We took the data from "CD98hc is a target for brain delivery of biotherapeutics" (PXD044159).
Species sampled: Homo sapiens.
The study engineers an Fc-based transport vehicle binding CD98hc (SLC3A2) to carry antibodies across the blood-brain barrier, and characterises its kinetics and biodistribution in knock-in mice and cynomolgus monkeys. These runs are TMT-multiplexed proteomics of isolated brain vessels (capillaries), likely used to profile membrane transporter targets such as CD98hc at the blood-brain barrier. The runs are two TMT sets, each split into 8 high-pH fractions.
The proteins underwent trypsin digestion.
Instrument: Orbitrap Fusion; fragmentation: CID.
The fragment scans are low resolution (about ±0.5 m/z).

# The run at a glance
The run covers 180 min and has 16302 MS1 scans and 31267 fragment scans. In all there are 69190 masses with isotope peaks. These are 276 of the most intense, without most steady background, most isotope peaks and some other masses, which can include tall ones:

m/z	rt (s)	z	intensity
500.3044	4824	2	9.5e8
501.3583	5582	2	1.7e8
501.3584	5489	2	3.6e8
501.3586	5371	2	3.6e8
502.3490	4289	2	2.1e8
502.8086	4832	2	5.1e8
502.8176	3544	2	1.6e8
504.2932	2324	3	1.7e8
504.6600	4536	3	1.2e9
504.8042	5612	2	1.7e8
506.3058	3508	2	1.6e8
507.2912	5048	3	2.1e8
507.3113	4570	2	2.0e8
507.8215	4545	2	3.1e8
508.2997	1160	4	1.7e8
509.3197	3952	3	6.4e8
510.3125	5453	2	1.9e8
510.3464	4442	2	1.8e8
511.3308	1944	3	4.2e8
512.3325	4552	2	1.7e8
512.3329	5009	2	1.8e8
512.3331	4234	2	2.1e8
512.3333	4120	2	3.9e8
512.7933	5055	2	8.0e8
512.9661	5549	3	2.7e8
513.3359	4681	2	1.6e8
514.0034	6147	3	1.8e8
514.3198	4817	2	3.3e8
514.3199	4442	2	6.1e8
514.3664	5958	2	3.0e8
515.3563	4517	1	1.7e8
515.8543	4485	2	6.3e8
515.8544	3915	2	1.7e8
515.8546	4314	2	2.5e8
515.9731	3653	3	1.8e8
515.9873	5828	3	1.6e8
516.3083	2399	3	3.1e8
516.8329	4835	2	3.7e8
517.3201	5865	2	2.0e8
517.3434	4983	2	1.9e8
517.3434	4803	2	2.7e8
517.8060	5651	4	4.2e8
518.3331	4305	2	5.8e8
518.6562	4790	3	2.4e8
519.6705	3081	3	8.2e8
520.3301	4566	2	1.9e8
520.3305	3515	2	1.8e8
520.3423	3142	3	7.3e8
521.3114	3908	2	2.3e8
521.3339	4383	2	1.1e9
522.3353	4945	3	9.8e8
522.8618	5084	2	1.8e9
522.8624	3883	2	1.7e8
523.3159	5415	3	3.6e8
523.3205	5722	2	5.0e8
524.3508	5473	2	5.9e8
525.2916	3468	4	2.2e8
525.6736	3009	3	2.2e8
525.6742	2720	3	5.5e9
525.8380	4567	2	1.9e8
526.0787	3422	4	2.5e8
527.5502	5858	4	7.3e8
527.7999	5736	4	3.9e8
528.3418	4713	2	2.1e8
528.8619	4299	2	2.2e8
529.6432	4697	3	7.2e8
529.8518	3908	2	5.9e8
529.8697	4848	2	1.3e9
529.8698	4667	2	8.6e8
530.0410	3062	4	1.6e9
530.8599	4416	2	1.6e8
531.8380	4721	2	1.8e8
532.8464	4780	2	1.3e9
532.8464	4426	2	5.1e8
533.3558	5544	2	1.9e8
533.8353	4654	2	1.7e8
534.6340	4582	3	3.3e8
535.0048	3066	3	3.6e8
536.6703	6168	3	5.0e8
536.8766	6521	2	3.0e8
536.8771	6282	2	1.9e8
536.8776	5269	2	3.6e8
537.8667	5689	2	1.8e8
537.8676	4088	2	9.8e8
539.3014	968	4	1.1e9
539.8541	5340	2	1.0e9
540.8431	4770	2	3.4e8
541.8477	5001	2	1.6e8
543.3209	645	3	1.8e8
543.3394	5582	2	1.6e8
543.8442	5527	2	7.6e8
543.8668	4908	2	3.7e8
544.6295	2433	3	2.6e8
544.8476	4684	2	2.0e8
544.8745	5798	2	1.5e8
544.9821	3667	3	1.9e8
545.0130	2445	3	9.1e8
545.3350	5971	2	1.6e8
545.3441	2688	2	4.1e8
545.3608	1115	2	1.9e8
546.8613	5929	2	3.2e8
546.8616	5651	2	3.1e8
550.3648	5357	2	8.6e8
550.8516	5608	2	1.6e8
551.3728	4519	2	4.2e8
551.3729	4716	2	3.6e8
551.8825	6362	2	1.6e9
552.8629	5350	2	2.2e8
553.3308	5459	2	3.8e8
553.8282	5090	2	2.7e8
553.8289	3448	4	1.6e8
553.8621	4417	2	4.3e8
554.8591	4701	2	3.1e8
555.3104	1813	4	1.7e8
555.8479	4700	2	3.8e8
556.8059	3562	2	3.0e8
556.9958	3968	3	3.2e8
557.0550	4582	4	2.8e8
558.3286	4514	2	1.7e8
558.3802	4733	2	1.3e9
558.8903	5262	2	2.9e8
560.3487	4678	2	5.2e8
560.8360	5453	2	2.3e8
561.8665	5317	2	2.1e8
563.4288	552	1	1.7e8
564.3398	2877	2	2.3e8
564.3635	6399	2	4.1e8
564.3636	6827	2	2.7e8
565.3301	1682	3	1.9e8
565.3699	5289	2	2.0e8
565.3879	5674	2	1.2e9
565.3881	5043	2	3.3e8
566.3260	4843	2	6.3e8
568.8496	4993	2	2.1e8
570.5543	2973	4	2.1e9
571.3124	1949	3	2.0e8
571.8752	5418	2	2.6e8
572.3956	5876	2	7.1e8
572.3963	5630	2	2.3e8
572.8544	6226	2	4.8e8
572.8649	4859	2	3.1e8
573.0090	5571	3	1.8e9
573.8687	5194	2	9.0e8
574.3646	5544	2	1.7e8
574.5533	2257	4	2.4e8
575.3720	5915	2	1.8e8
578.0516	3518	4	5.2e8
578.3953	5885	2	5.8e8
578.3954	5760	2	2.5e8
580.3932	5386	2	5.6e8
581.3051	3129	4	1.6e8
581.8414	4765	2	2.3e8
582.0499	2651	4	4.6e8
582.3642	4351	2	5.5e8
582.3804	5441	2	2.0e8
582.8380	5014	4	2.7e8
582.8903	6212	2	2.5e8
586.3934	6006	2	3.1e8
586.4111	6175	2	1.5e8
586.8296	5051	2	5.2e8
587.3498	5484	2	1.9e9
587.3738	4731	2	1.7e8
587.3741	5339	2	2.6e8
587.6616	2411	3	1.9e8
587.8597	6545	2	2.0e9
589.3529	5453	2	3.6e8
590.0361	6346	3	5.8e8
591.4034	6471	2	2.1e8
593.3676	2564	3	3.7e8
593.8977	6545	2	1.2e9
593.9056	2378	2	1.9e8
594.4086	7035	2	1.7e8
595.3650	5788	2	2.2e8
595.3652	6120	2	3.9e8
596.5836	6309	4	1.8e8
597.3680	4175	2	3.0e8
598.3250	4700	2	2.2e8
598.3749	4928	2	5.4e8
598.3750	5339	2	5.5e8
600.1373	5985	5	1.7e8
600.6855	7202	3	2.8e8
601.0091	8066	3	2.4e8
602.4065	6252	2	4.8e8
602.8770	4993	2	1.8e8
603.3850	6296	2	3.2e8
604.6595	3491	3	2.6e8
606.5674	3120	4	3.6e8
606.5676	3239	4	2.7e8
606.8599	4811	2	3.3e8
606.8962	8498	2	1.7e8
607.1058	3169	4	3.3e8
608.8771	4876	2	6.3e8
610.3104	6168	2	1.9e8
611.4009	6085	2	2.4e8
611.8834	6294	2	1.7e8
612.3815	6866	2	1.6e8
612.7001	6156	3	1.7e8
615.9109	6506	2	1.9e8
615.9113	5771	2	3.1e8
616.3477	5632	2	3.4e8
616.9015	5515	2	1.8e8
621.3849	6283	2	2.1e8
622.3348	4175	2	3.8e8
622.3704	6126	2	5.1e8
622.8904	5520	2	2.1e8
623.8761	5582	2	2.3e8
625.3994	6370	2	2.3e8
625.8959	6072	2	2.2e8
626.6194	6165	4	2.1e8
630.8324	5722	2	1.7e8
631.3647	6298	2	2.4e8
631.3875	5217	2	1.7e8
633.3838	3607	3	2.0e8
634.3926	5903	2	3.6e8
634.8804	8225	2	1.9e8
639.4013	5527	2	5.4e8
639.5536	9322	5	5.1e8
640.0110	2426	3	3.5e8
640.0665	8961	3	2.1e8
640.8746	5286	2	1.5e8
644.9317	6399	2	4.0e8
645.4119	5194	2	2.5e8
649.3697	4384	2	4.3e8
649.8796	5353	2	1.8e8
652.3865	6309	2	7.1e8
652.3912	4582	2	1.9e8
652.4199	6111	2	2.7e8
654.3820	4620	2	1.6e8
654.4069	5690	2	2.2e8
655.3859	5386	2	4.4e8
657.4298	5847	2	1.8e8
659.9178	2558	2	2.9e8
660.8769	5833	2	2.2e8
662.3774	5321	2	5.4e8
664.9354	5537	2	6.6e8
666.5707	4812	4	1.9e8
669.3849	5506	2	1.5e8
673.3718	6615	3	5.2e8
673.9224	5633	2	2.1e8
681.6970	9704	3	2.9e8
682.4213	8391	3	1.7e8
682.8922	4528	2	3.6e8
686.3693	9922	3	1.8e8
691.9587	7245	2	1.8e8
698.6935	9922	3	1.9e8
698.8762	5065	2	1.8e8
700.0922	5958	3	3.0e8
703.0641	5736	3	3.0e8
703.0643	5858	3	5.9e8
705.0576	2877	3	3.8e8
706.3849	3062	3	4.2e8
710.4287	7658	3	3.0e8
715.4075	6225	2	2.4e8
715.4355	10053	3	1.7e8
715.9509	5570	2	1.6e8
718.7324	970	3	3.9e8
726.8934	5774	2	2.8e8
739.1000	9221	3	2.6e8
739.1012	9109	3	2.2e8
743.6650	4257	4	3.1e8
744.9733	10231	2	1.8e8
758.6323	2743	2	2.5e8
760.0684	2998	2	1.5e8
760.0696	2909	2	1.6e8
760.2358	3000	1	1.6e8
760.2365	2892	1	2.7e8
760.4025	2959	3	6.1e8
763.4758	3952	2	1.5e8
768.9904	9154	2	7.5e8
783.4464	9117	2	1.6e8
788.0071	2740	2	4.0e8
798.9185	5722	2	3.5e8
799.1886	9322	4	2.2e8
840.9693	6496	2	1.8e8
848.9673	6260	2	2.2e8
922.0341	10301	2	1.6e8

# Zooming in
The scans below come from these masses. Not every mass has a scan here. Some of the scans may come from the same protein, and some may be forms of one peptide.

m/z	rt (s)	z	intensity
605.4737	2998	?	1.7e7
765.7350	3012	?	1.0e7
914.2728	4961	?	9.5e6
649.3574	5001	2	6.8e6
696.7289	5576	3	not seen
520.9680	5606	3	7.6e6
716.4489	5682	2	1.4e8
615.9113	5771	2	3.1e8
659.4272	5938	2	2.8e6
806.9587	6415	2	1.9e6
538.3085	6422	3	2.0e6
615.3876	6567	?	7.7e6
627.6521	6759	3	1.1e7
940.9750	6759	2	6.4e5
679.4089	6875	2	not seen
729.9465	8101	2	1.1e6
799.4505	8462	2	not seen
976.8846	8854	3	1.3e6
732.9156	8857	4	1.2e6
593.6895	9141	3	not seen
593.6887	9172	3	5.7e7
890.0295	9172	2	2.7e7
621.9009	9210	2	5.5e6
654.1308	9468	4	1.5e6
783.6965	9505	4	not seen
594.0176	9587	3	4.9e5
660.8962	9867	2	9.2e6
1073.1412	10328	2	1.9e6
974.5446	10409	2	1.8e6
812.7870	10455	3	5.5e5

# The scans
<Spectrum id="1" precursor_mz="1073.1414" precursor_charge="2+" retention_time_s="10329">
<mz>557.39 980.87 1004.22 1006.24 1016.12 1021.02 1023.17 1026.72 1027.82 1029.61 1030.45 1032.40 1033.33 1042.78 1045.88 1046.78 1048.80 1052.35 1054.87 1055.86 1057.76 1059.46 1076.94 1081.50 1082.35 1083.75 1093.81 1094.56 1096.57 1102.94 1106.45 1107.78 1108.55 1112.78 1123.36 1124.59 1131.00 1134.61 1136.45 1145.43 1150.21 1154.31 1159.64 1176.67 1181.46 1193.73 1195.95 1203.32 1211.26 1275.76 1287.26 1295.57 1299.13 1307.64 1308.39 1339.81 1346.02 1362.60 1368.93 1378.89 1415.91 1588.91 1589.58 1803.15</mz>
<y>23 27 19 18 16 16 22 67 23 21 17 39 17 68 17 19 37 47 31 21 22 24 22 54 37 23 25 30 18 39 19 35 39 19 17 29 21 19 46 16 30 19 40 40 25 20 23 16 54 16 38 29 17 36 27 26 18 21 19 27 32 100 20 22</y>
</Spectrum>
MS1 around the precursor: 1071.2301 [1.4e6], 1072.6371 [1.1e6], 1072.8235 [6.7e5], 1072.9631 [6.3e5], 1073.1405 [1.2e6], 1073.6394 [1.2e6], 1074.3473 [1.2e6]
Identified fragments: no assignments
Interpretation: no confident match

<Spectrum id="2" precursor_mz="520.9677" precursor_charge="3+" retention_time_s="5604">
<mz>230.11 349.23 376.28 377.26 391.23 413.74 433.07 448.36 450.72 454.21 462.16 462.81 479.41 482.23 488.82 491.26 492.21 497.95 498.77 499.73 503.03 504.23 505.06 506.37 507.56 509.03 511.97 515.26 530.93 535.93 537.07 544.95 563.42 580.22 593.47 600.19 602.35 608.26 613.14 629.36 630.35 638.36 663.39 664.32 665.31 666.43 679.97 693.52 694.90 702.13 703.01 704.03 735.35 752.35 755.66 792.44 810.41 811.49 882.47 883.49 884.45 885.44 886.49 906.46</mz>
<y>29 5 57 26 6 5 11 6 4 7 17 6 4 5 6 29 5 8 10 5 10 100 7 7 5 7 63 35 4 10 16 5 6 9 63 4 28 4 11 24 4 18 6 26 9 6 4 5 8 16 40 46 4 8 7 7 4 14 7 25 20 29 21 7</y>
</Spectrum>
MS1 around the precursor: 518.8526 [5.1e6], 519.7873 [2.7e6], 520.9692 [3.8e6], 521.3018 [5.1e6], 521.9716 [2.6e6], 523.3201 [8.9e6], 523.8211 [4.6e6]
Identified fragments: y1 = 376.28, b5++ = 462.16, y2 = 491.26, y2 isotope = 492.21, p-H2O+++ = 515.26, b6++ = 535.93, b7++ = 593.47, b3-NH3 = 629.36, b3-NH3 isotope = 630.35, y3 = 638.36, y4 = 752.35
Interpretation: (+229.16)-RLFYNFDK(+229.16)
Match confidence: confident, 98%
From: DNA mismatch repair protein Msh6 (MSH6, P52701)

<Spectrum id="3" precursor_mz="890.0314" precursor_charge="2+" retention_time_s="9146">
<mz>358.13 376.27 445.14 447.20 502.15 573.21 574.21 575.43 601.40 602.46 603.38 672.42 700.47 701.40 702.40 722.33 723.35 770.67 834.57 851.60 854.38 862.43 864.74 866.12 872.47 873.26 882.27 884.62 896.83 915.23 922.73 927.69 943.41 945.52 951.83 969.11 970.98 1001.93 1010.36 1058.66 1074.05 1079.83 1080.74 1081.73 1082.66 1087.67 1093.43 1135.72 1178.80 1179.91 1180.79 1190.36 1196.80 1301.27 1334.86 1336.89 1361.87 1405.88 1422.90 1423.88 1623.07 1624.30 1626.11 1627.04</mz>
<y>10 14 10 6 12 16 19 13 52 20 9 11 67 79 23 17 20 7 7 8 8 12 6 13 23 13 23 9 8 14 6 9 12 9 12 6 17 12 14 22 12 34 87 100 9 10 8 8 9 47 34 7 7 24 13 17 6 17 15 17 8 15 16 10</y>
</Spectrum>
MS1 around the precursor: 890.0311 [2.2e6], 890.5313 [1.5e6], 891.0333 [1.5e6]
Identified fragments: b1 = 358.13, y1 = 376.27, b2 = 445.14, y2 = 447.20, b3 = 502.15, b4 = 601.40, b4 isotope = 602.46, a5 = 672.42, b5 = 700.47, y4 = 722.33, b7-NH3 = 927.69, y7 = 1079.83, y8 = 1178.80, y10 = 1334.86
Interpretation: (+229.16)-QSGVVPFIFQAK(+229.16)
Match confidence: confident, 99%
From: Collagen alpha-3(VI) chain (COL6A3, P12111)

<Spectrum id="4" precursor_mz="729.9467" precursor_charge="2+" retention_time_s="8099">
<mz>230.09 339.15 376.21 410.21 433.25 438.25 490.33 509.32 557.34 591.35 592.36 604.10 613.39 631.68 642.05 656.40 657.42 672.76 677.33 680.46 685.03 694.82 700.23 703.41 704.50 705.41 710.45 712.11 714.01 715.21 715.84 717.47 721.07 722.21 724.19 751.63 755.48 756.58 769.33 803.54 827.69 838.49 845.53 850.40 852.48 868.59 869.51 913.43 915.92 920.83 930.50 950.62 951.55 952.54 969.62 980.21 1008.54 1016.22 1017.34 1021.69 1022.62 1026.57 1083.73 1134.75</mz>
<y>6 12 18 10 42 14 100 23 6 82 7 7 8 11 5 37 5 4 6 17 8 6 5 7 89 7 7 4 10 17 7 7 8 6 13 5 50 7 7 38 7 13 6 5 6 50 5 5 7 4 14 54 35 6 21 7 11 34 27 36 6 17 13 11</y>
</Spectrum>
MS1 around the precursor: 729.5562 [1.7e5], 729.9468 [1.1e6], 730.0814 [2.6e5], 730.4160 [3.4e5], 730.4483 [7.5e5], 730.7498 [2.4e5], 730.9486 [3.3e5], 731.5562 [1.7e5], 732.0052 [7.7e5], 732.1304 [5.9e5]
Identified fragments: y1 = 376.21, a4 = 410.21, y2 = 433.25, b4 = 438.25, y3 = 490.33, b5 = 509.32, y4 = 591.35, y4 isotope = 592.36, b6 = 656.40, b6 isotope = 657.42, y11++ = 680.46, y5 = 704.50, y5 isotope = 705.41, p-H2O++ = 721.07, b7 = 755.48, b7 isotope = 756.58, y6 = 803.54, b8 = 868.59, b8 isotope = 869.51, y7 = 950.62, y7 isotope = 951.55, b9 = 969.62, b10-H2O = 1008.54, y8 = 1021.69, y8 isotope = 1022.62, b10 = 1026.57, b11 = 1083.73, y9 = 1134.75
Interpretation: VPQIAFVITGGK(+229.16)
Match confidence: confident, 99%
From: Collagen alpha-3(VI) chain (COL6A3, P12111)

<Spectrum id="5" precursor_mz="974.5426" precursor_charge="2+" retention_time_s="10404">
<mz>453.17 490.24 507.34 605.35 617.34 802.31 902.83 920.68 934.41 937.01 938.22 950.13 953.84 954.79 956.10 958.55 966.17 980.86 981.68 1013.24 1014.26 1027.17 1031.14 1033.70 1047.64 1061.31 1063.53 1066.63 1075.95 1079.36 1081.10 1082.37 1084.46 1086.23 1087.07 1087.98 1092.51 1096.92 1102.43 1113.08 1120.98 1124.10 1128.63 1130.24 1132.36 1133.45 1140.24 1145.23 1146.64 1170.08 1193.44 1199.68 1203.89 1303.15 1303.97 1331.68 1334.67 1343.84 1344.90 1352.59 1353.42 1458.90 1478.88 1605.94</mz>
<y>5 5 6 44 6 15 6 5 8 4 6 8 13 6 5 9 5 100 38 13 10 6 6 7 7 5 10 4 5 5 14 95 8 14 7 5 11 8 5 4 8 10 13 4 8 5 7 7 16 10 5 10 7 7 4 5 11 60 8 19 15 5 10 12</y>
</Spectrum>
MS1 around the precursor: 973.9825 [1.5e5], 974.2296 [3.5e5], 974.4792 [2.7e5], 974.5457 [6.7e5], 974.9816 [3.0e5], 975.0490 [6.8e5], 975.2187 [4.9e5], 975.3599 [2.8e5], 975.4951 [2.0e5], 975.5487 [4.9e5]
Identified fragments: b2 = 490.24, b3 = 605.35, y5 = 617.34, y7 or b6-H2O = 802.31, b7 = 934.41, b8 = 1047.64, y10 = 1128.63, b9 = 1146.64, y11 = 1199.68, b11 = 1331.68, y13 = 1343.84, y13 isotope = 1344.90, y14 = 1458.90, b12 = 1478.88, y15 = 1605.94
Interpretation: (+229.16)-LFDGSANLVGQFPVVR
Match confidence: confident, 99%
From: Collagen alpha-3(VI) chain (COL6A3, P12111)

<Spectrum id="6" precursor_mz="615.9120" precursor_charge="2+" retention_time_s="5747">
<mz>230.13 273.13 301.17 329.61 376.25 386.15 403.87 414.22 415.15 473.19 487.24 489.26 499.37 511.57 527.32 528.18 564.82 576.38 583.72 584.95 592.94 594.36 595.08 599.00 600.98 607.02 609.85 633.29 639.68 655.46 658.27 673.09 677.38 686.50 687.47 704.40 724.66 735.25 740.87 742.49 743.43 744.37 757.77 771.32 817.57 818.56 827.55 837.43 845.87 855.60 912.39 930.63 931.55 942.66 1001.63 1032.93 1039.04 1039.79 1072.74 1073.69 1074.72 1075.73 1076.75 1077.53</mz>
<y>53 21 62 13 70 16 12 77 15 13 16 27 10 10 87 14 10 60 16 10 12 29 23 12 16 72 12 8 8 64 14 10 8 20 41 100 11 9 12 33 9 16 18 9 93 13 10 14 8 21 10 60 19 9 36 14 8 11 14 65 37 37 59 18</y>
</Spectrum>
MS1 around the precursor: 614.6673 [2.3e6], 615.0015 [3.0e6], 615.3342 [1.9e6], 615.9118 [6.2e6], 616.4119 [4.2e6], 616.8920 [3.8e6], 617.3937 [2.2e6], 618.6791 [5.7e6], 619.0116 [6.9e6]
Identified fragments: a1 = 273.13, b1 = 301.17, y1 = 376.25, b2 = 414.22, b2 isotope = 415.15, y2 = 489.26, a3 = 499.37, b3 = 527.32, b3 isotope = 528.18, y3 = 576.38, p-H2O++ = 607.02, b4 = 655.46, y4 = 704.40, b5 = 742.49, b5 isotope = 743.43, y5 = 817.57, y5 isotope = 818.56, a6 = 827.55, b6-H2O = 837.43, b6 = 855.60, y6 = 930.63, y6 isotope = 931.55
Interpretation: (+229.16)-ALIQSIK(+229.16)
Match confidence: confident, 98%
From: Collagen alpha-3(VI) chain (COL6A3, P12111) (or a close relative)

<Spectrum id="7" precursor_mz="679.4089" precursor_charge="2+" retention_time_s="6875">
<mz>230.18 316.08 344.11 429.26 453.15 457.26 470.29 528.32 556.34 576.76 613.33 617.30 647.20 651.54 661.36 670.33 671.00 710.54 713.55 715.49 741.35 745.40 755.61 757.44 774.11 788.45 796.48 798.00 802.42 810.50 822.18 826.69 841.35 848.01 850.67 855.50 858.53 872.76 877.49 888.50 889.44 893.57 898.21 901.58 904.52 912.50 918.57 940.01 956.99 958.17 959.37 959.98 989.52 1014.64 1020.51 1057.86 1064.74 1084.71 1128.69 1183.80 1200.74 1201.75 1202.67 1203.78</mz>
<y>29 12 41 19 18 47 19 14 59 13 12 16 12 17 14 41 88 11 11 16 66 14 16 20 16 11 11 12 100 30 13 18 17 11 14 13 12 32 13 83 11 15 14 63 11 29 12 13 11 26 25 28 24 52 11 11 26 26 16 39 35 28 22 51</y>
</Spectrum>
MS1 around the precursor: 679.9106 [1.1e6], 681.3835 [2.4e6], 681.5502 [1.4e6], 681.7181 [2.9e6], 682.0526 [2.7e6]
Against scan 5, this peptide measures about 590.27 Da lighter. Shared peaks include scan 5's y5. Moved by the same mass: scan 5's b7 to 344.11 (b1 here), b8 to 457.26 (b2 here), b9 to 556.34 (b3 here), b11 to 741.35 (b5 here), b12 to 888.50 (b6 here).
Identified fragments: a1 = 316.08, b1 = 344.11, a2 = 429.26, b2 = 457.26, y4 = 470.29, a3 = 528.32, b3 = 556.34, b4 = 613.33, y5 = 617.30, p-H2O++ = 670.33, b5 = 741.35, y6 = 745.40, y7 = 802.42, b6 = 888.50, b6 isotope = 889.44, y8 = 901.58, y9 = 1014.64, b8 = 1084.71, b9 = 1183.80
Interpretation: (+229.16)-NLVGQFPVVR
Match confidence: confident, 99%
From: Collagen alpha-3(VI) chain (COL6A3, P12111)

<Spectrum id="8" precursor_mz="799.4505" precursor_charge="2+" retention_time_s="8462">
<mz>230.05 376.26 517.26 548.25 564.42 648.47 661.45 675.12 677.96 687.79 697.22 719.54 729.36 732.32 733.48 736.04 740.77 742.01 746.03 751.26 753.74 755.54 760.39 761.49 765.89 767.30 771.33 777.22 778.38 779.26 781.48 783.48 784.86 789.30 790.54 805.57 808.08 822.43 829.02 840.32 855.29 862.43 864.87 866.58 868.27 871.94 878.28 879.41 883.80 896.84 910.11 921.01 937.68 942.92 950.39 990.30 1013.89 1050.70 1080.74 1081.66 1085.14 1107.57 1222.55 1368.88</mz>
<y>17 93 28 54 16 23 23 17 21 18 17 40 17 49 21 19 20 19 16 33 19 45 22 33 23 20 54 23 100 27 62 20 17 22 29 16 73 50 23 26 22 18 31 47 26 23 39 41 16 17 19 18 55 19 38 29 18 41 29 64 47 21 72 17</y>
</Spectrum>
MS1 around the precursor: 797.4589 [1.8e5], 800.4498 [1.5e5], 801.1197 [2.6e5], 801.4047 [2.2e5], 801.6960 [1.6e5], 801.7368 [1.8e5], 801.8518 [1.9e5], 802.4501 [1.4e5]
Identified fragments: y1 or a2 = 376.26, b3 = 517.26, y3 = 548.25, b4 = 648.47, y4 = 661.45, b5 = 719.54, y5 = 732.32, y5 isotope = 733.48, p-H2O++ = 790.54, y6-NH3 = 862.43, b6 = 866.58, y6 = 879.41, b7 = 937.68, y7 = 950.39, b8 = 1050.70, y8 = 1081.66, b9 = 1107.57, b10 = 1222.55
Interpretation: (+229.16)-SSIMAFAIGN(+0.98)K(+229.16)
Match confidence: confident, 99%
From: Collagen alpha-3(VI) chain (COL6A3, P12111)

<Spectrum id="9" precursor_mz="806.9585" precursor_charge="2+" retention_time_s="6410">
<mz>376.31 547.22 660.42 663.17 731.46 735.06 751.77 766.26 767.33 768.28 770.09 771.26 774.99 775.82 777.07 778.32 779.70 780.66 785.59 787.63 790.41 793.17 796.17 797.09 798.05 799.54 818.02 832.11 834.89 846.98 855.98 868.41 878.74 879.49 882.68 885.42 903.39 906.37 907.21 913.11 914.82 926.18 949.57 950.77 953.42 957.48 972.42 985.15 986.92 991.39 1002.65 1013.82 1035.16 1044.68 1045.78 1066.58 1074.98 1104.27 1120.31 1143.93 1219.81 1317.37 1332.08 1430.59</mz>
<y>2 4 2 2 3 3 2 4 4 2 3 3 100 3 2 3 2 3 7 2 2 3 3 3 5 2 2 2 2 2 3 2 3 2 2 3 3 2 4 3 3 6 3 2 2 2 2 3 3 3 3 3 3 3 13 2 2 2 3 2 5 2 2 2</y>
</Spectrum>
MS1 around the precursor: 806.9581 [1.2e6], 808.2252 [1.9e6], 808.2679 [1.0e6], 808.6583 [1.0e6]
Identified fragments: y3 = 547.22, y4 = 660.42, y5 = 731.46, y7 = 949.57, b7 = 953.42, b8 = 1066.58
Interpretation: (+229.16)-SSIM(+15.99)AFAIGNK(+229.16)
Match confidence: probable, 90%
From: Collagen alpha-3(VI) chain (COL6A3, P12111)

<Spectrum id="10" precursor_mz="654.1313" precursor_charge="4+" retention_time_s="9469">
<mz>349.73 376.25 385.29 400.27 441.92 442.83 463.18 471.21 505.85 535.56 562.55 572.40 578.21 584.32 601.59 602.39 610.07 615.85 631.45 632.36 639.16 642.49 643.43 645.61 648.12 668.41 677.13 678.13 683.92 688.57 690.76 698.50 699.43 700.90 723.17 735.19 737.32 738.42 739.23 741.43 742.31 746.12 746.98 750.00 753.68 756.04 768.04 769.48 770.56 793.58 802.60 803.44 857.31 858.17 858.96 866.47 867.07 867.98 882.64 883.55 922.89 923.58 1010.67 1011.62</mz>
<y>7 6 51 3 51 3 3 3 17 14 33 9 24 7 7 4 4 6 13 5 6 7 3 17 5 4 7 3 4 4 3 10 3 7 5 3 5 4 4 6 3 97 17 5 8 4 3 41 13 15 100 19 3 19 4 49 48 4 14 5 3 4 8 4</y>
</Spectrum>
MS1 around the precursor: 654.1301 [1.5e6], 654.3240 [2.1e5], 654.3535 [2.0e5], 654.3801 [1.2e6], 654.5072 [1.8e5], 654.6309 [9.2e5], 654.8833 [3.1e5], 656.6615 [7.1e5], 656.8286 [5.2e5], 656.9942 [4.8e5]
Identified fragments: b5++ = 385.29, y4 = 400.27, b6++ = 441.92, b2 = 471.21, b7++ = 505.85, y16+++ = 535.56, b8++ = 562.55, y17+++ = 578.21, b3 = 584.32, y13++ = 631.45, b4 = 698.50, b4 isotope = 699.43, y15++ = 746.12, b5 = 769.48, b5 isotope = 770.56, y16-H2O++ = 793.58, y16++ = 802.60, y17++ = 866.47, b6 = 882.64, b6 isotope = 883.55, b7 = 1010.67, b7 isotope = 1011.62
Interpretation: (+229.16)-QLINALQINN(+0.98)TAVGHALVLPAGR
Match confidence: possible, 45%
Next best: (+229.16)-QLINALQIN(+0.98)NTAVGHALVLPAGR (possible, 40%)
From: Collagen alpha-3(VI) chain (COL6A3, P12111)

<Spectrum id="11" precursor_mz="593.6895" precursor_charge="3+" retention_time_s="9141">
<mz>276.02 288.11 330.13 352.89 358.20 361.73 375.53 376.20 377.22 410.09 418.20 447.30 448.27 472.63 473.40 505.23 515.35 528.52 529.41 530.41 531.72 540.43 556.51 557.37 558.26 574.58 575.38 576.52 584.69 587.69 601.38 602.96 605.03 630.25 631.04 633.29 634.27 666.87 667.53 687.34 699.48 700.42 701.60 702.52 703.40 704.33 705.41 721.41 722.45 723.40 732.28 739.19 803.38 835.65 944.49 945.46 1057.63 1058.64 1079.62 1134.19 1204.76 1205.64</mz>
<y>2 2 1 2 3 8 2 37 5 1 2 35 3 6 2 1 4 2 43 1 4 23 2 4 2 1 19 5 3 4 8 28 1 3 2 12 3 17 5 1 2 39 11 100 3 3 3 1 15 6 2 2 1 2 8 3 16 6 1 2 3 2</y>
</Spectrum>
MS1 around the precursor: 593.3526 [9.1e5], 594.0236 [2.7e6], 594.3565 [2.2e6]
The same neutral mass as scan 3, in a different charge state and at about the same time. Shared peaks include scan 3's b1, b4, b5, y1, y2, y4 and y7.
Identified fragments: b1 = 358.20, y4++ = 361.73, y1 = 376.20, y1 isotope = 377.22, y5++ = 418.20, y2 = 447.30, y2 isotope = 448.27, b8++ = 529.41, y7++ = 540.43, y3-H2O = 557.37, y3-H2O isotope = 558.26, y3 = 575.38, y3 isotope = 576.52, p-H2O+++ = 587.69, b4 = 601.38, b9++ = 602.96, b10++ = 666.87, b5 = 700.42, b5 isotope = 701.60, b11++ = 702.52, y4 = 722.45, y4 isotope = 723.40, y5 = 835.65, b7 = 944.49, b7 isotope = 945.46, b8 = 1057.63, b8 isotope = 1058.64, y7 = 1079.62, b9 = 1204.76, b9 isotope = 1205.64
Interpretation: (+229.16)-QSGVVPFIFQAK(+229.16)
Match confidence: confident, 99%
From: Collagen alpha-3(VI) chain (COL6A3, P12111)

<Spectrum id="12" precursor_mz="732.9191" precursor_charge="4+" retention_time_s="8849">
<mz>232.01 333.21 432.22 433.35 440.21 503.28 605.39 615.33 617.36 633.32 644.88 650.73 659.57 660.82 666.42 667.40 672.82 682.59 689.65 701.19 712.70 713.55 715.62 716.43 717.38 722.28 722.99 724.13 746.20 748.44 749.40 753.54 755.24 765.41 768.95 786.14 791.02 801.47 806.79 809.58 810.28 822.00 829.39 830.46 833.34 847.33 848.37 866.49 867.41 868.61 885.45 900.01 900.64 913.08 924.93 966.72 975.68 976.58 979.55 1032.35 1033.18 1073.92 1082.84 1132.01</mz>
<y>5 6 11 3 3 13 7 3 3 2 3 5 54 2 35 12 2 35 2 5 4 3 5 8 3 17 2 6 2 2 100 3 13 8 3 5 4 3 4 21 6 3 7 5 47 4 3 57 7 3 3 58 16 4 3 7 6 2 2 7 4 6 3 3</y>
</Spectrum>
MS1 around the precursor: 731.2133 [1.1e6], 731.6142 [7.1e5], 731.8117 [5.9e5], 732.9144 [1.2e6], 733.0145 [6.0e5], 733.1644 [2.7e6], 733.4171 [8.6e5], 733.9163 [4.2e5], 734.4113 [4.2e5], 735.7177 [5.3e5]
Identified fragments: y3 = 333.21, y4 = 432.22, y4 isotope = 433.35, y5 = 503.28, b9++ = 659.57, y6 = 666.42, y6 isotope = 667.40, y7-NH3 = 748.44, y7 = 765.41, b12++ = 786.14, y8 = 866.49, y8 isotope = 867.41, b15++ = 975.68, y9 = 979.55
Interpretation: (+229.16)-STATISGLK(+229.16)PGVDYTITVYAVTGR
Match confidence: probable, 90%
From: Fibronectin (FN1, P02751)

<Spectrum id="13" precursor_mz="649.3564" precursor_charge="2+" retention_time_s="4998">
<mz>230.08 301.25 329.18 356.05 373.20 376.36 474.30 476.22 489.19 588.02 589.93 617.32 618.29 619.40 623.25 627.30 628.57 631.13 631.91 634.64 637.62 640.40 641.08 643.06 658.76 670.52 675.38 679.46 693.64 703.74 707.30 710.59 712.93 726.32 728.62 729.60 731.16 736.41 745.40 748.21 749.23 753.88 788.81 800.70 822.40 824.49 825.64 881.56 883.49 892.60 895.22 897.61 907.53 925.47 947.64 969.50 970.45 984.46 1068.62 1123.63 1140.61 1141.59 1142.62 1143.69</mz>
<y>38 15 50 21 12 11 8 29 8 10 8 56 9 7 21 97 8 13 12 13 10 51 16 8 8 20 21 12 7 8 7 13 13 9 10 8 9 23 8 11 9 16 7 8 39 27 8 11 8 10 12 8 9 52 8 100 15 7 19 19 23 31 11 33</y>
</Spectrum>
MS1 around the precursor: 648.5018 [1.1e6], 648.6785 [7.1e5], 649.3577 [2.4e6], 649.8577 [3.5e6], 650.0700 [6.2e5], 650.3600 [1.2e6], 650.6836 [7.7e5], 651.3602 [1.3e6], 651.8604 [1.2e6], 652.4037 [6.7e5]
Identified fragments: a1 = 301.25, b1 = 329.18, y3 = 373.20, y4 = 474.30, b2 = 476.22, b3 = 623.25, p-H2O++ = 640.40, y6 = 675.38, y7 = 822.40, b5 = 824.49, b5 isotope = 825.64, b6-H2O = 907.53, b6 = 925.47, y8 = 969.50, y8 isotope = 970.45, b8 = 1123.63
Interpretation: (+229.16)-VFFSNTPTR
Match confidence: confident, 99%
From: Collagen alpha-3(VI) chain (COL6A3, P12111)

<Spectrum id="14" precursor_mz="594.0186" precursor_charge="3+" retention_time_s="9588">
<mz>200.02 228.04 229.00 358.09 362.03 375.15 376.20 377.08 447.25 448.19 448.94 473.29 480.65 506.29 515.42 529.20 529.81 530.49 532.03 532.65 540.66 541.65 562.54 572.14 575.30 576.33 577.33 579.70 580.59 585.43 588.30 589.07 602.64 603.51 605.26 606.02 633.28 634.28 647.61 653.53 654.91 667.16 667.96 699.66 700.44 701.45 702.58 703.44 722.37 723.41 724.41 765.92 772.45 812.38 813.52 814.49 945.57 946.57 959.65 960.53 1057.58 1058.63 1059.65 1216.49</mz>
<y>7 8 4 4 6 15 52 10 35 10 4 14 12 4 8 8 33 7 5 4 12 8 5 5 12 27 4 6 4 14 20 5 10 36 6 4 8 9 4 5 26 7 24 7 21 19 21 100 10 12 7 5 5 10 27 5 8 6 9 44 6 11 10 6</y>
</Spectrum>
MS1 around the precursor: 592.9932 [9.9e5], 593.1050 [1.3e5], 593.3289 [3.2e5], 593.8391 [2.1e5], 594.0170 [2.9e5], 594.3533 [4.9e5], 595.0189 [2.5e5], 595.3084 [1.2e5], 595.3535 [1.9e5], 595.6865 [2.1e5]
Against scan 3, the neutral mass is about 0.99 Da heavier. The peaks in common include that scan's y1, y2 and y4.
Identified fragments: y1 = 376.20, y1 isotope = 377.08, y2 = 447.25, y2 isotope = 448.19, b7++ = 473.29, b8++ = 529.81, y7++ = 540.66, y3 = 575.30, b4-NH3 = 585.43, p-H2O+++ = 588.30, b9++ = 603.51, y11-H2O++ or b11++ = 702.58, y4 = 722.37, b7 = 945.57, b7 isotope = 946.57, b8 = 1058.63
Interpretation: (+229.16)-Q(+0.98)SGVVPFIFQAK(+229.16)
Match confidence: likely, 80%
From: Collagen alpha-3(VI) chain (COL6A3, P12111), if the peptide is right

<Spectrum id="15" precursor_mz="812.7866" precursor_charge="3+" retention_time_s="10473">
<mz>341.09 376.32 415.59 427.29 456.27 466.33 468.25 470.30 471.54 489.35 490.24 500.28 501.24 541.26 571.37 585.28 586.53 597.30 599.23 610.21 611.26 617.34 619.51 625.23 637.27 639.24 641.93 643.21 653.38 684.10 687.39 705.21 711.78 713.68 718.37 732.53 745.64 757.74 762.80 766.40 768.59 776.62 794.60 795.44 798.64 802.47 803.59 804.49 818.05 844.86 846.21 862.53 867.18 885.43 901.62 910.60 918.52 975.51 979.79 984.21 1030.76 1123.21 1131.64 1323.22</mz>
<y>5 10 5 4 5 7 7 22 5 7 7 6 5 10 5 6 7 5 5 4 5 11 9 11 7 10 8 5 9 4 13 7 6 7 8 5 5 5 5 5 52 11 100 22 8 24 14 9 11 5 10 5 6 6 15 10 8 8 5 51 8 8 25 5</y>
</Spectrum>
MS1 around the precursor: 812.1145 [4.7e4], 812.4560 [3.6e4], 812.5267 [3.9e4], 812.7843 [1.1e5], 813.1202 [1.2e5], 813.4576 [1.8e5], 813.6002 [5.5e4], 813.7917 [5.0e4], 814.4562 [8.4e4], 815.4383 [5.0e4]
Against scan 7, this peptide measures about 1078.53 Da heavier. The peaks in common include scan 7's y4, y5, y7 and y8.
Identified fragments: y4 = 470.30, b3 = 571.37, y5 = 617.34, b9++ = 619.51, b4 = 718.37, b12++ = 768.59, y15-H2O++ = 794.60, y7 = 802.47, b13++ = 818.05, y8 = 901.62, b15++ = 910.60, b16-H2O++ or b16-NH3++ = 975.51, b16++ = 984.21, b19++ = 1131.64
Interpretation: (+229.16)-DILFLFDGSANLVGQFPVVR
Match confidence: probable, 90%
From: Collagen alpha-3(VI) chain (COL6A3, P12111)

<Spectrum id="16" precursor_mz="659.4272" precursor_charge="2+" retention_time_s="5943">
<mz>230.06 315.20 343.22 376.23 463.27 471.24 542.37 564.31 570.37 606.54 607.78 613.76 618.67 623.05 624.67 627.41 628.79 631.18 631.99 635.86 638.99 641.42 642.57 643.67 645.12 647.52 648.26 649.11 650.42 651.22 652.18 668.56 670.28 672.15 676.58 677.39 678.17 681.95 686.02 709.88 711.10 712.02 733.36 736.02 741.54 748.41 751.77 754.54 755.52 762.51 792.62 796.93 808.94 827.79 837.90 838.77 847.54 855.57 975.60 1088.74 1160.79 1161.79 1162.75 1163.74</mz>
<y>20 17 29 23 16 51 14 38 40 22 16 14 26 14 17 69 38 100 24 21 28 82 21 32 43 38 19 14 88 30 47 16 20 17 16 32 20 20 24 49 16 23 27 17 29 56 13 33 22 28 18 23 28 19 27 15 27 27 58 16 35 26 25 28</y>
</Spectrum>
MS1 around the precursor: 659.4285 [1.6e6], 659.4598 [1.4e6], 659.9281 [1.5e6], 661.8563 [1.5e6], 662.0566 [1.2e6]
Identified fragments: a1 = 315.20, b1 = 343.22, y1 = 376.23, y2 = 463.27, b2 = 471.24, a3 = 542.37, y3 = 564.31, b3 = 570.37, b4 = 641.42, b4 isotope = 642.57, p-H2O++ = 650.42, y4 = 677.39, y5 = 748.41, b5 = 754.54, y6 = 847.54, b6 = 855.57, y7 = 975.60
Interpretation: (+229.16)-LQVALTSK(+229.16)
Match confidence: confident, 99%
From: Collagen alpha-3(VI) chain (COL6A3, P12111)

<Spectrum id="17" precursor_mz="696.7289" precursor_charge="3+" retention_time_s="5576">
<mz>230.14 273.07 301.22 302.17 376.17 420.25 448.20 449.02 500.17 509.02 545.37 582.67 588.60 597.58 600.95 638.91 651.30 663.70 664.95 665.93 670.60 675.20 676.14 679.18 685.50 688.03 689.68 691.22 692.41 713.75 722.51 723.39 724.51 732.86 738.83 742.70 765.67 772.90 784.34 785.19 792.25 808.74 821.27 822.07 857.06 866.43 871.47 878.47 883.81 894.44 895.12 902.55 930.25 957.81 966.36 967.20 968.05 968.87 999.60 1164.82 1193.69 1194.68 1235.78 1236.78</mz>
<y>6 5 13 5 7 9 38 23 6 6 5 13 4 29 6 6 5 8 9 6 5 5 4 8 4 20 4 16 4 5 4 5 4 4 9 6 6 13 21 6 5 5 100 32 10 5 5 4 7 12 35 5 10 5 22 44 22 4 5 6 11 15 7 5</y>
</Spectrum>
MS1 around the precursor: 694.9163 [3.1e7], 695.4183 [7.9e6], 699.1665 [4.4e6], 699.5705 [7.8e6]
Identified fragments: b1 = 301.22, y1 = 376.17, a2 = 420.25, b2 = 448.20, y6++ = 500.17, y8++ = 597.58, y3 = 691.22, y3 isotope = 692.41, y11++ = 772.90, y12++ = 821.27, b13++ = 857.06, b6-NH3 = 878.47, y13++ = 894.44, y5 = 902.55, y6 = 999.60, y8 = 1193.69
Interpretation: (+229.16)-AFPPPRPPPPNWEK(+229.16)
Match confidence: confident, 99%
From: Protein Shroom4 (SHROOM4, Q9ULL8)

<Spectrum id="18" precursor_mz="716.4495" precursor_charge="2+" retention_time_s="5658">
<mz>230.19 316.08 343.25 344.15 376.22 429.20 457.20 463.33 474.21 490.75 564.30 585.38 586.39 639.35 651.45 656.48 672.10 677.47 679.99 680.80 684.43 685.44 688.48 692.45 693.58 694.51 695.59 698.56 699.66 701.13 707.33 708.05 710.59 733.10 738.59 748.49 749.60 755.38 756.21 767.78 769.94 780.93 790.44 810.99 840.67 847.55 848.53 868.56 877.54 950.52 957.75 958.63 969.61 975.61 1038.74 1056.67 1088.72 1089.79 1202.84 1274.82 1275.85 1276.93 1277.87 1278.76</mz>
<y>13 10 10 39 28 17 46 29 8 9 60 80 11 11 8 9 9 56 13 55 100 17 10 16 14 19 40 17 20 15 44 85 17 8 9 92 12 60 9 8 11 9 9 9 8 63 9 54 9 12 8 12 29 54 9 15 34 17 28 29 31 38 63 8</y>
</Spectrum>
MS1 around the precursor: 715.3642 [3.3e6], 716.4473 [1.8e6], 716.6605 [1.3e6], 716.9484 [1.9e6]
Relative to scan 16, the neutral mass is about 114.04 Da heavier. The peaks in common include scan 16's y1, y2, y3, y4, y5, y6 and y7. Shifted by that mass: that scan's b1 to 457.20 (b2 here), b2 to 585.38 (b3 here), b3 to 684.43 (b4 here), b4 to 755.38 (b5 here), b5 to 868.56 (b6 here).
Identified fragments: b1 = 344.15, y1 = 376.22, b2 = 457.20, y2 = 463.33, y3 = 564.30, b3 = 585.38, b3 isotope = 586.39, a4 = 656.48, y4 = 677.47, b4 = 684.43, b4 isotope = 685.44, p-H2O++ = 707.33, y5 = 748.49, y5 isotope = 749.60, b5 = 755.38, b5 isotope = 756.21, a6 = 840.67, y6 = 847.55, y6 isotope = 848.53, b6 = 868.56, y7-NH3 = 958.63, b7 = 969.61, y7 = 975.61, b8 = 1056.67, y8 = 1088.72, y8 isotope = 1089.79
Interpretation: (+229.16)-NLQVALTSK(+229.16)
Match confidence: confident, 99%
From: Collagen alpha-3(VI) chain (COL6A3, P12111)

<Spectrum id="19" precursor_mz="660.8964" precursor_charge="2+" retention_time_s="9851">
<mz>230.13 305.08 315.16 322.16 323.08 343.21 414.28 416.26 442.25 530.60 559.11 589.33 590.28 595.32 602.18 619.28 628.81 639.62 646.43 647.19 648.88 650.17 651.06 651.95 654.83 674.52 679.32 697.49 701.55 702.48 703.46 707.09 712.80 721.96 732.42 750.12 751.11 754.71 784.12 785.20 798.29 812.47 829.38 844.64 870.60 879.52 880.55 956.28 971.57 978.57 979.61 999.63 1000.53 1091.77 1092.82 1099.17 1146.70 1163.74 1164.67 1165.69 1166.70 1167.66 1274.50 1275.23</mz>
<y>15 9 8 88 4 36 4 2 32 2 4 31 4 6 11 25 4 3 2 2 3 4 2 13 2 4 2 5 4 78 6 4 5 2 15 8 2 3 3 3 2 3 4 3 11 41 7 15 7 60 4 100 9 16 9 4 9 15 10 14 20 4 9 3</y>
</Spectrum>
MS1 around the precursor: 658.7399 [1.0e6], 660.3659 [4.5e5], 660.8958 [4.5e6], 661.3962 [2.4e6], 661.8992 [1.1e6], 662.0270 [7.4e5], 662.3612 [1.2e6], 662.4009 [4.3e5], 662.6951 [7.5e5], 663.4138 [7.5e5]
Identified fragments: y2-NH3 = 305.08, a1 = 315.16, y2 = 322.16, b1 = 343.21, a2 = 414.28, b2 = 442.25, b3 = 589.33, b3 isotope = 590.28, y5 = 619.28, p-H2O++ = 651.95, a4 = 674.52, b4 = 702.48, b4 isotope = 703.46, y6 = 732.42, b6 = 870.60, y7 = 879.52, y7 isotope = 880.55, a7 = 971.57, y8 = 978.57, y8 isotope = 979.61, b7 = 999.63, b7 isotope = 1000.53, b8 = 1146.70
Interpretation: (+229.16)-LVFIPAEFR
Match confidence: confident, 99%
From: Collagen alpha-3(VI) chain (COL6A3, P12111)

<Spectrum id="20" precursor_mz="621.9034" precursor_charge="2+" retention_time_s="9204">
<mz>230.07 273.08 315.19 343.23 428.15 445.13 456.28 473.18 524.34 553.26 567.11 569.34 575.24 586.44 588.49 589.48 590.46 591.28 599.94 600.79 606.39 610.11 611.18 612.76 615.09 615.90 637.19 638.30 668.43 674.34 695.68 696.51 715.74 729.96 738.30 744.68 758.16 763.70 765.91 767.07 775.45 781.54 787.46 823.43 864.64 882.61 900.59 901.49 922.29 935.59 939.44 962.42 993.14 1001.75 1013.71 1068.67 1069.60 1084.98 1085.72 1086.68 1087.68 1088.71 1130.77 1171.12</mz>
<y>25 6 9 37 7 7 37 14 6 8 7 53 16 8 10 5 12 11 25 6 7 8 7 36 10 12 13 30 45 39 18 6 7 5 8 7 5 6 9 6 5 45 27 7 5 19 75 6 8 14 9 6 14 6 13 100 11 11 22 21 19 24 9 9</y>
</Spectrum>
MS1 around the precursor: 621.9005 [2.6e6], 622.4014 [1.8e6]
Identified fragments: y2-NH3 = 273.08, a1 = 315.19, b1 = 343.23, y4-NH3 = 445.13, b2 = 456.28, b3 = 569.34, y5 = 575.24, p-H2O++ = 612.76, b4 = 668.43, y6 = 674.34, b5 = 781.54, y7 = 787.46, b6-H2O = 864.64, b6 = 882.61, y8 = 900.59, y8 isotope = 901.49, b7-H2O = 935.59, b8 = 1068.67, b8 isotope = 1069.60
Interpretation: (+229.16)-LLIVLTADR
Match confidence: confident, 99%
From: Collagen alpha-3(VI) chain (COL6A3, P12111)

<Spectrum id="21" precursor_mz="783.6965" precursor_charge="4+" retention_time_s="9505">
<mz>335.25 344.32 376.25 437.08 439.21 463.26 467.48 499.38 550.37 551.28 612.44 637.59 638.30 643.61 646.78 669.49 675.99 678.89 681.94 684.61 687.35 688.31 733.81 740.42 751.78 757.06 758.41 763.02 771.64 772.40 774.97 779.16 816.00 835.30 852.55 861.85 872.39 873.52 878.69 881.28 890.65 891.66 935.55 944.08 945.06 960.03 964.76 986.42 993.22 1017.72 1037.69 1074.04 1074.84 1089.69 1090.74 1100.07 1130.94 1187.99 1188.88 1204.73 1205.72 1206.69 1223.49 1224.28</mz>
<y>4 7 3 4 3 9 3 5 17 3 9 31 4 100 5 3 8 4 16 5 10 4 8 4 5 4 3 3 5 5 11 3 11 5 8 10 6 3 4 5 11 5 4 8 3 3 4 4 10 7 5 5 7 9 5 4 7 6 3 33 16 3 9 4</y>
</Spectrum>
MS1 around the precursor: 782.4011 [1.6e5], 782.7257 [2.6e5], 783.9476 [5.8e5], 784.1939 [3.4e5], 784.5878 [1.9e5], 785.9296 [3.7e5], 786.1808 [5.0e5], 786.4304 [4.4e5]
Identified fragments: y1 = 376.25, y2 = 463.26, b3 = 499.38, y3 = 550.37, y3 isotope = 551.28, b4 = 612.44, y13-H2O+++ = 637.59, y13+++ = 643.61, y4-H2O = 669.49, y14+++ = 681.94, y4 = 687.35, y4 isotope = 688.31, y5 = 758.41, b19+++ = 861.85, y6 = 872.39, y6 isotope = 873.52, b20+++ = 890.65, b13++ = 944.08, y13++ = 964.76, b14++ = 1017.72, b8 = 1089.69, b8 isotope = 1090.74, b9 = 1204.73, b9 isotope = 1205.72, b18++ = 1223.49
Interpretation: (+229.16)-VAVIQFSDDPK(+229.16)VEFLLNAHSSK(+229.16)
Match confidence: confident, 99%
From: Collagen alpha-3(VI) chain (COL6A3, P12111)

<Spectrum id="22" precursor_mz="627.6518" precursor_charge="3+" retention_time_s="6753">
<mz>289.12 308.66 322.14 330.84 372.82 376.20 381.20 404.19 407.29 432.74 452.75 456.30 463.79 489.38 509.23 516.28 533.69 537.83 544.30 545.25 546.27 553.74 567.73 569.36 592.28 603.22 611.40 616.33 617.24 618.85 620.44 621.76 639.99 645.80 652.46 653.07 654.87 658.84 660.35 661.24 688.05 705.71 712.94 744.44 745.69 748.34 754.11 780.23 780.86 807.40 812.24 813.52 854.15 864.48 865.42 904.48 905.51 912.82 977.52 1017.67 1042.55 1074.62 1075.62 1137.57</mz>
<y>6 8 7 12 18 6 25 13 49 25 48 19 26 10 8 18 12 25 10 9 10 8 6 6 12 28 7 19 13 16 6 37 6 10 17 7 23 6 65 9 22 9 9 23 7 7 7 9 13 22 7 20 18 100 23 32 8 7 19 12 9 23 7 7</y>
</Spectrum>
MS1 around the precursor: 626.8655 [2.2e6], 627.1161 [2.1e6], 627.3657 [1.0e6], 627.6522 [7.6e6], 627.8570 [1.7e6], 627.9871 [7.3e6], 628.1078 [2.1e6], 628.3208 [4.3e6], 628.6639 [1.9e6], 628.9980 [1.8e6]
Identified fragments: y2 = 322.14, y6++ = 330.84, y7++ = 404.19, y8++ = 432.74, b5++ = 452.75, b2 = 456.30, y9++ = 489.38, y4 = 516.28, b7++ = 537.83, y10++ = 569.36, y5 = 603.22, b8++ = 611.40, b3 = 616.33, p-H2O+++ = 621.76, b9++ = 639.99, y6 = 660.35, y6 isotope = 661.24, b4 = 744.44, b12++ = 780.86, y7 = 807.40, b13++ = 854.15, y8 = 864.48, y8 isotope = 865.42, b5 = 904.48, b5 isotope = 905.51, y9 = 977.52, b6 = 1017.67, b7 = 1074.62, b7 isotope = 1075.62, y10 = 1137.57
Interpretation: (+229.16)-LLC(+57.02)QC(+57.02)LGFGSGHFR
Match confidence: confident, 99%
From: Fibronectin (FN1, P02751)

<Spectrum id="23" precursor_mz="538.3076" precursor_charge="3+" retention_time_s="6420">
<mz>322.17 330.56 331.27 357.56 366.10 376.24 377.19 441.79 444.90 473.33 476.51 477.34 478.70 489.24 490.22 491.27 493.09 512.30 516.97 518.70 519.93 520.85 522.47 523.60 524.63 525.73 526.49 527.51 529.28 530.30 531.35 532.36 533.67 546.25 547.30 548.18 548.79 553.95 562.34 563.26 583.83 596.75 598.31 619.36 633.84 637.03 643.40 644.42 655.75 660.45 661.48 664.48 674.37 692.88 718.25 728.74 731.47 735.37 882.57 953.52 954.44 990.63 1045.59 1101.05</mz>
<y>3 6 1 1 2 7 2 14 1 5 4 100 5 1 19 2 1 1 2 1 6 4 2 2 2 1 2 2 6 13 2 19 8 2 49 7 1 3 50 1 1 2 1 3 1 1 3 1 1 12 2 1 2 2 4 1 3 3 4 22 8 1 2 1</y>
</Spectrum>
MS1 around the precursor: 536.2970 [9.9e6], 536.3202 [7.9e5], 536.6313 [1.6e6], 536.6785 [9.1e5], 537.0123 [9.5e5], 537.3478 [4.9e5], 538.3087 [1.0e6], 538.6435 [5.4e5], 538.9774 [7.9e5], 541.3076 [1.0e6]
Same neutral mass as scan 9, in a different charge state and at about the same time. The peaks in common include scan 9's b7, y3, y4 and y5.
Identified fragments: b6++ = 441.79, y2-NH3 = 473.33, b7++ = 477.34, y2 = 490.22, y2 isotope = 491.27, y3-H2O = 529.28, y3-NH3 = 530.30, y3-NH3 isotope = 531.35, p-H2O+++ = 532.36, b8++ = 533.67, y3 = 547.30, y3 isotope = 548.18, b9++ = 562.34, b10++ = 619.36, y4-NH3 = 643.40, y4-NH3 isotope = 644.42, y4 = 660.45, y4 isotope = 661.48, y5 = 731.47, b5 = 735.37, b6 = 882.57, b7 = 953.52, b7 isotope = 954.44
Interpretation: (+229.16)-SSIM(+15.99)AFAIGNK(+229.16)
Match confidence: confident, 99%
From: Collagen alpha-3(VI) chain (COL6A3, P12111)

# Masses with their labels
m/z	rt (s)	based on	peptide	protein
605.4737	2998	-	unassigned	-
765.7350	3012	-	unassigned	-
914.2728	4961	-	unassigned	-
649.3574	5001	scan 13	(+229.16)-VFFSNTPTR	COL6A3
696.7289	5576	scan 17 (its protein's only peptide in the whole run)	(+229.16)-AFPPPRPPPPNWEK(+229.16)	SHROOM4 (rests on one peptide)
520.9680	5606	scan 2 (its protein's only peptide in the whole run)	(+229.16)-RLFYNFDK(+229.16)	MSH6 (rests on one peptide)
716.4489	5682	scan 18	(+229.16)-NLQVALTSK(+229.16)	COL6A3
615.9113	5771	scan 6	(+229.16)-ALIQSIK(+229.16)	COL6A3 (or a close relative)
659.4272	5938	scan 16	(+229.16)-LQVALTSK(+229.16)	COL6A3
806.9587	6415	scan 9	(+229.16)-SSIM(+15.99)AFAIGNK(+229.16)	COL6A3
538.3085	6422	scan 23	(+229.16)-SSIM(+15.99)AFAIGNK(+229.16)	COL6A3
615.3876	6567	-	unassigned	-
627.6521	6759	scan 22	(+229.16)-LLC(+57.02)QC(+57.02)LGFGSGHFR	FN1
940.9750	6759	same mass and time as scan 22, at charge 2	(+229.16)-LLC(+57.02)QC(+57.02)LGFGSGHFR	FN1
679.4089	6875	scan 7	(+229.16)-NLVGQFPVVR	COL6A3
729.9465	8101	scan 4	VPQIAFVITGGK(+229.16)	COL6A3
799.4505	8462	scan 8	(+229.16)-SSIMAFAIGN(+0.98)K(+229.16)	COL6A3
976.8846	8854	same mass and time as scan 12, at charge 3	(+229.16)-STATISGLK(+229.16)PGVDYTITVYAVTGR	FN1
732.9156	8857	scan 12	(+229.16)-STATISGLK(+229.16)PGVDYTITVYAVTGR	FN1
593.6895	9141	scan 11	(+229.16)-QSGVVPFIFQAK(+229.16)	COL6A3
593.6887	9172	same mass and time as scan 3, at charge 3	(+229.16)-QSGVVPFIFQAK(+229.16)	COL6A3
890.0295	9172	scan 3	(+229.16)-QSGVVPFIFQAK(+229.16)	COL6A3
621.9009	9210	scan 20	(+229.16)-LLIVLTADR	COL6A3
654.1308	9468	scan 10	(+229.16)-QLINALQINN(+0.98)TAVGHALVLPAGR (site uncertain)	COL6A3
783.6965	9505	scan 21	(+229.16)-VAVIQFSDDPK(+229.16)VEFLLNAHSSK(+229.16)	COL6A3
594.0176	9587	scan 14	(+229.16)-Q(+0.98)SGVVPFIFQAK(+229.16) (uncertain)	COL6A3, if the peptide is right
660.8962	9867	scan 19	(+229.16)-LVFIPAEFR	COL6A3
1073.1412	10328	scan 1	unassigned	-
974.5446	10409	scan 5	(+229.16)-LFDGSANLVGQFPVVR	COL6A3
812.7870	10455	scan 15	(+229.16)-DILFLFDGSANLVGQFPVVR	COL6A3

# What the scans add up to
- Scans 3, 4, 5, 6, 7, 8, 9, 10, 11, 13, 15, 16, 18, 19, 20, 21 and 23: 14 peptides of Collagen alpha-3(VI) chain (COL6A3, P12111). These scans cover residues 575-585, 601-609, 837-856, 965-976, 1135-1143, 1271-1292, 1743-1754, 2378-2384, 2475-2483, 2513-2521 and 2550-2572 of its 3177 residues. 1 of the peptides could also come from a close relative. Scan 14 may belong here too.
- Scans 12 and 22: 2 peptides of Fibronectin (FN1, P02751). These scans cover residues 1592-1615 and 2322-2335 of its 2477 residues.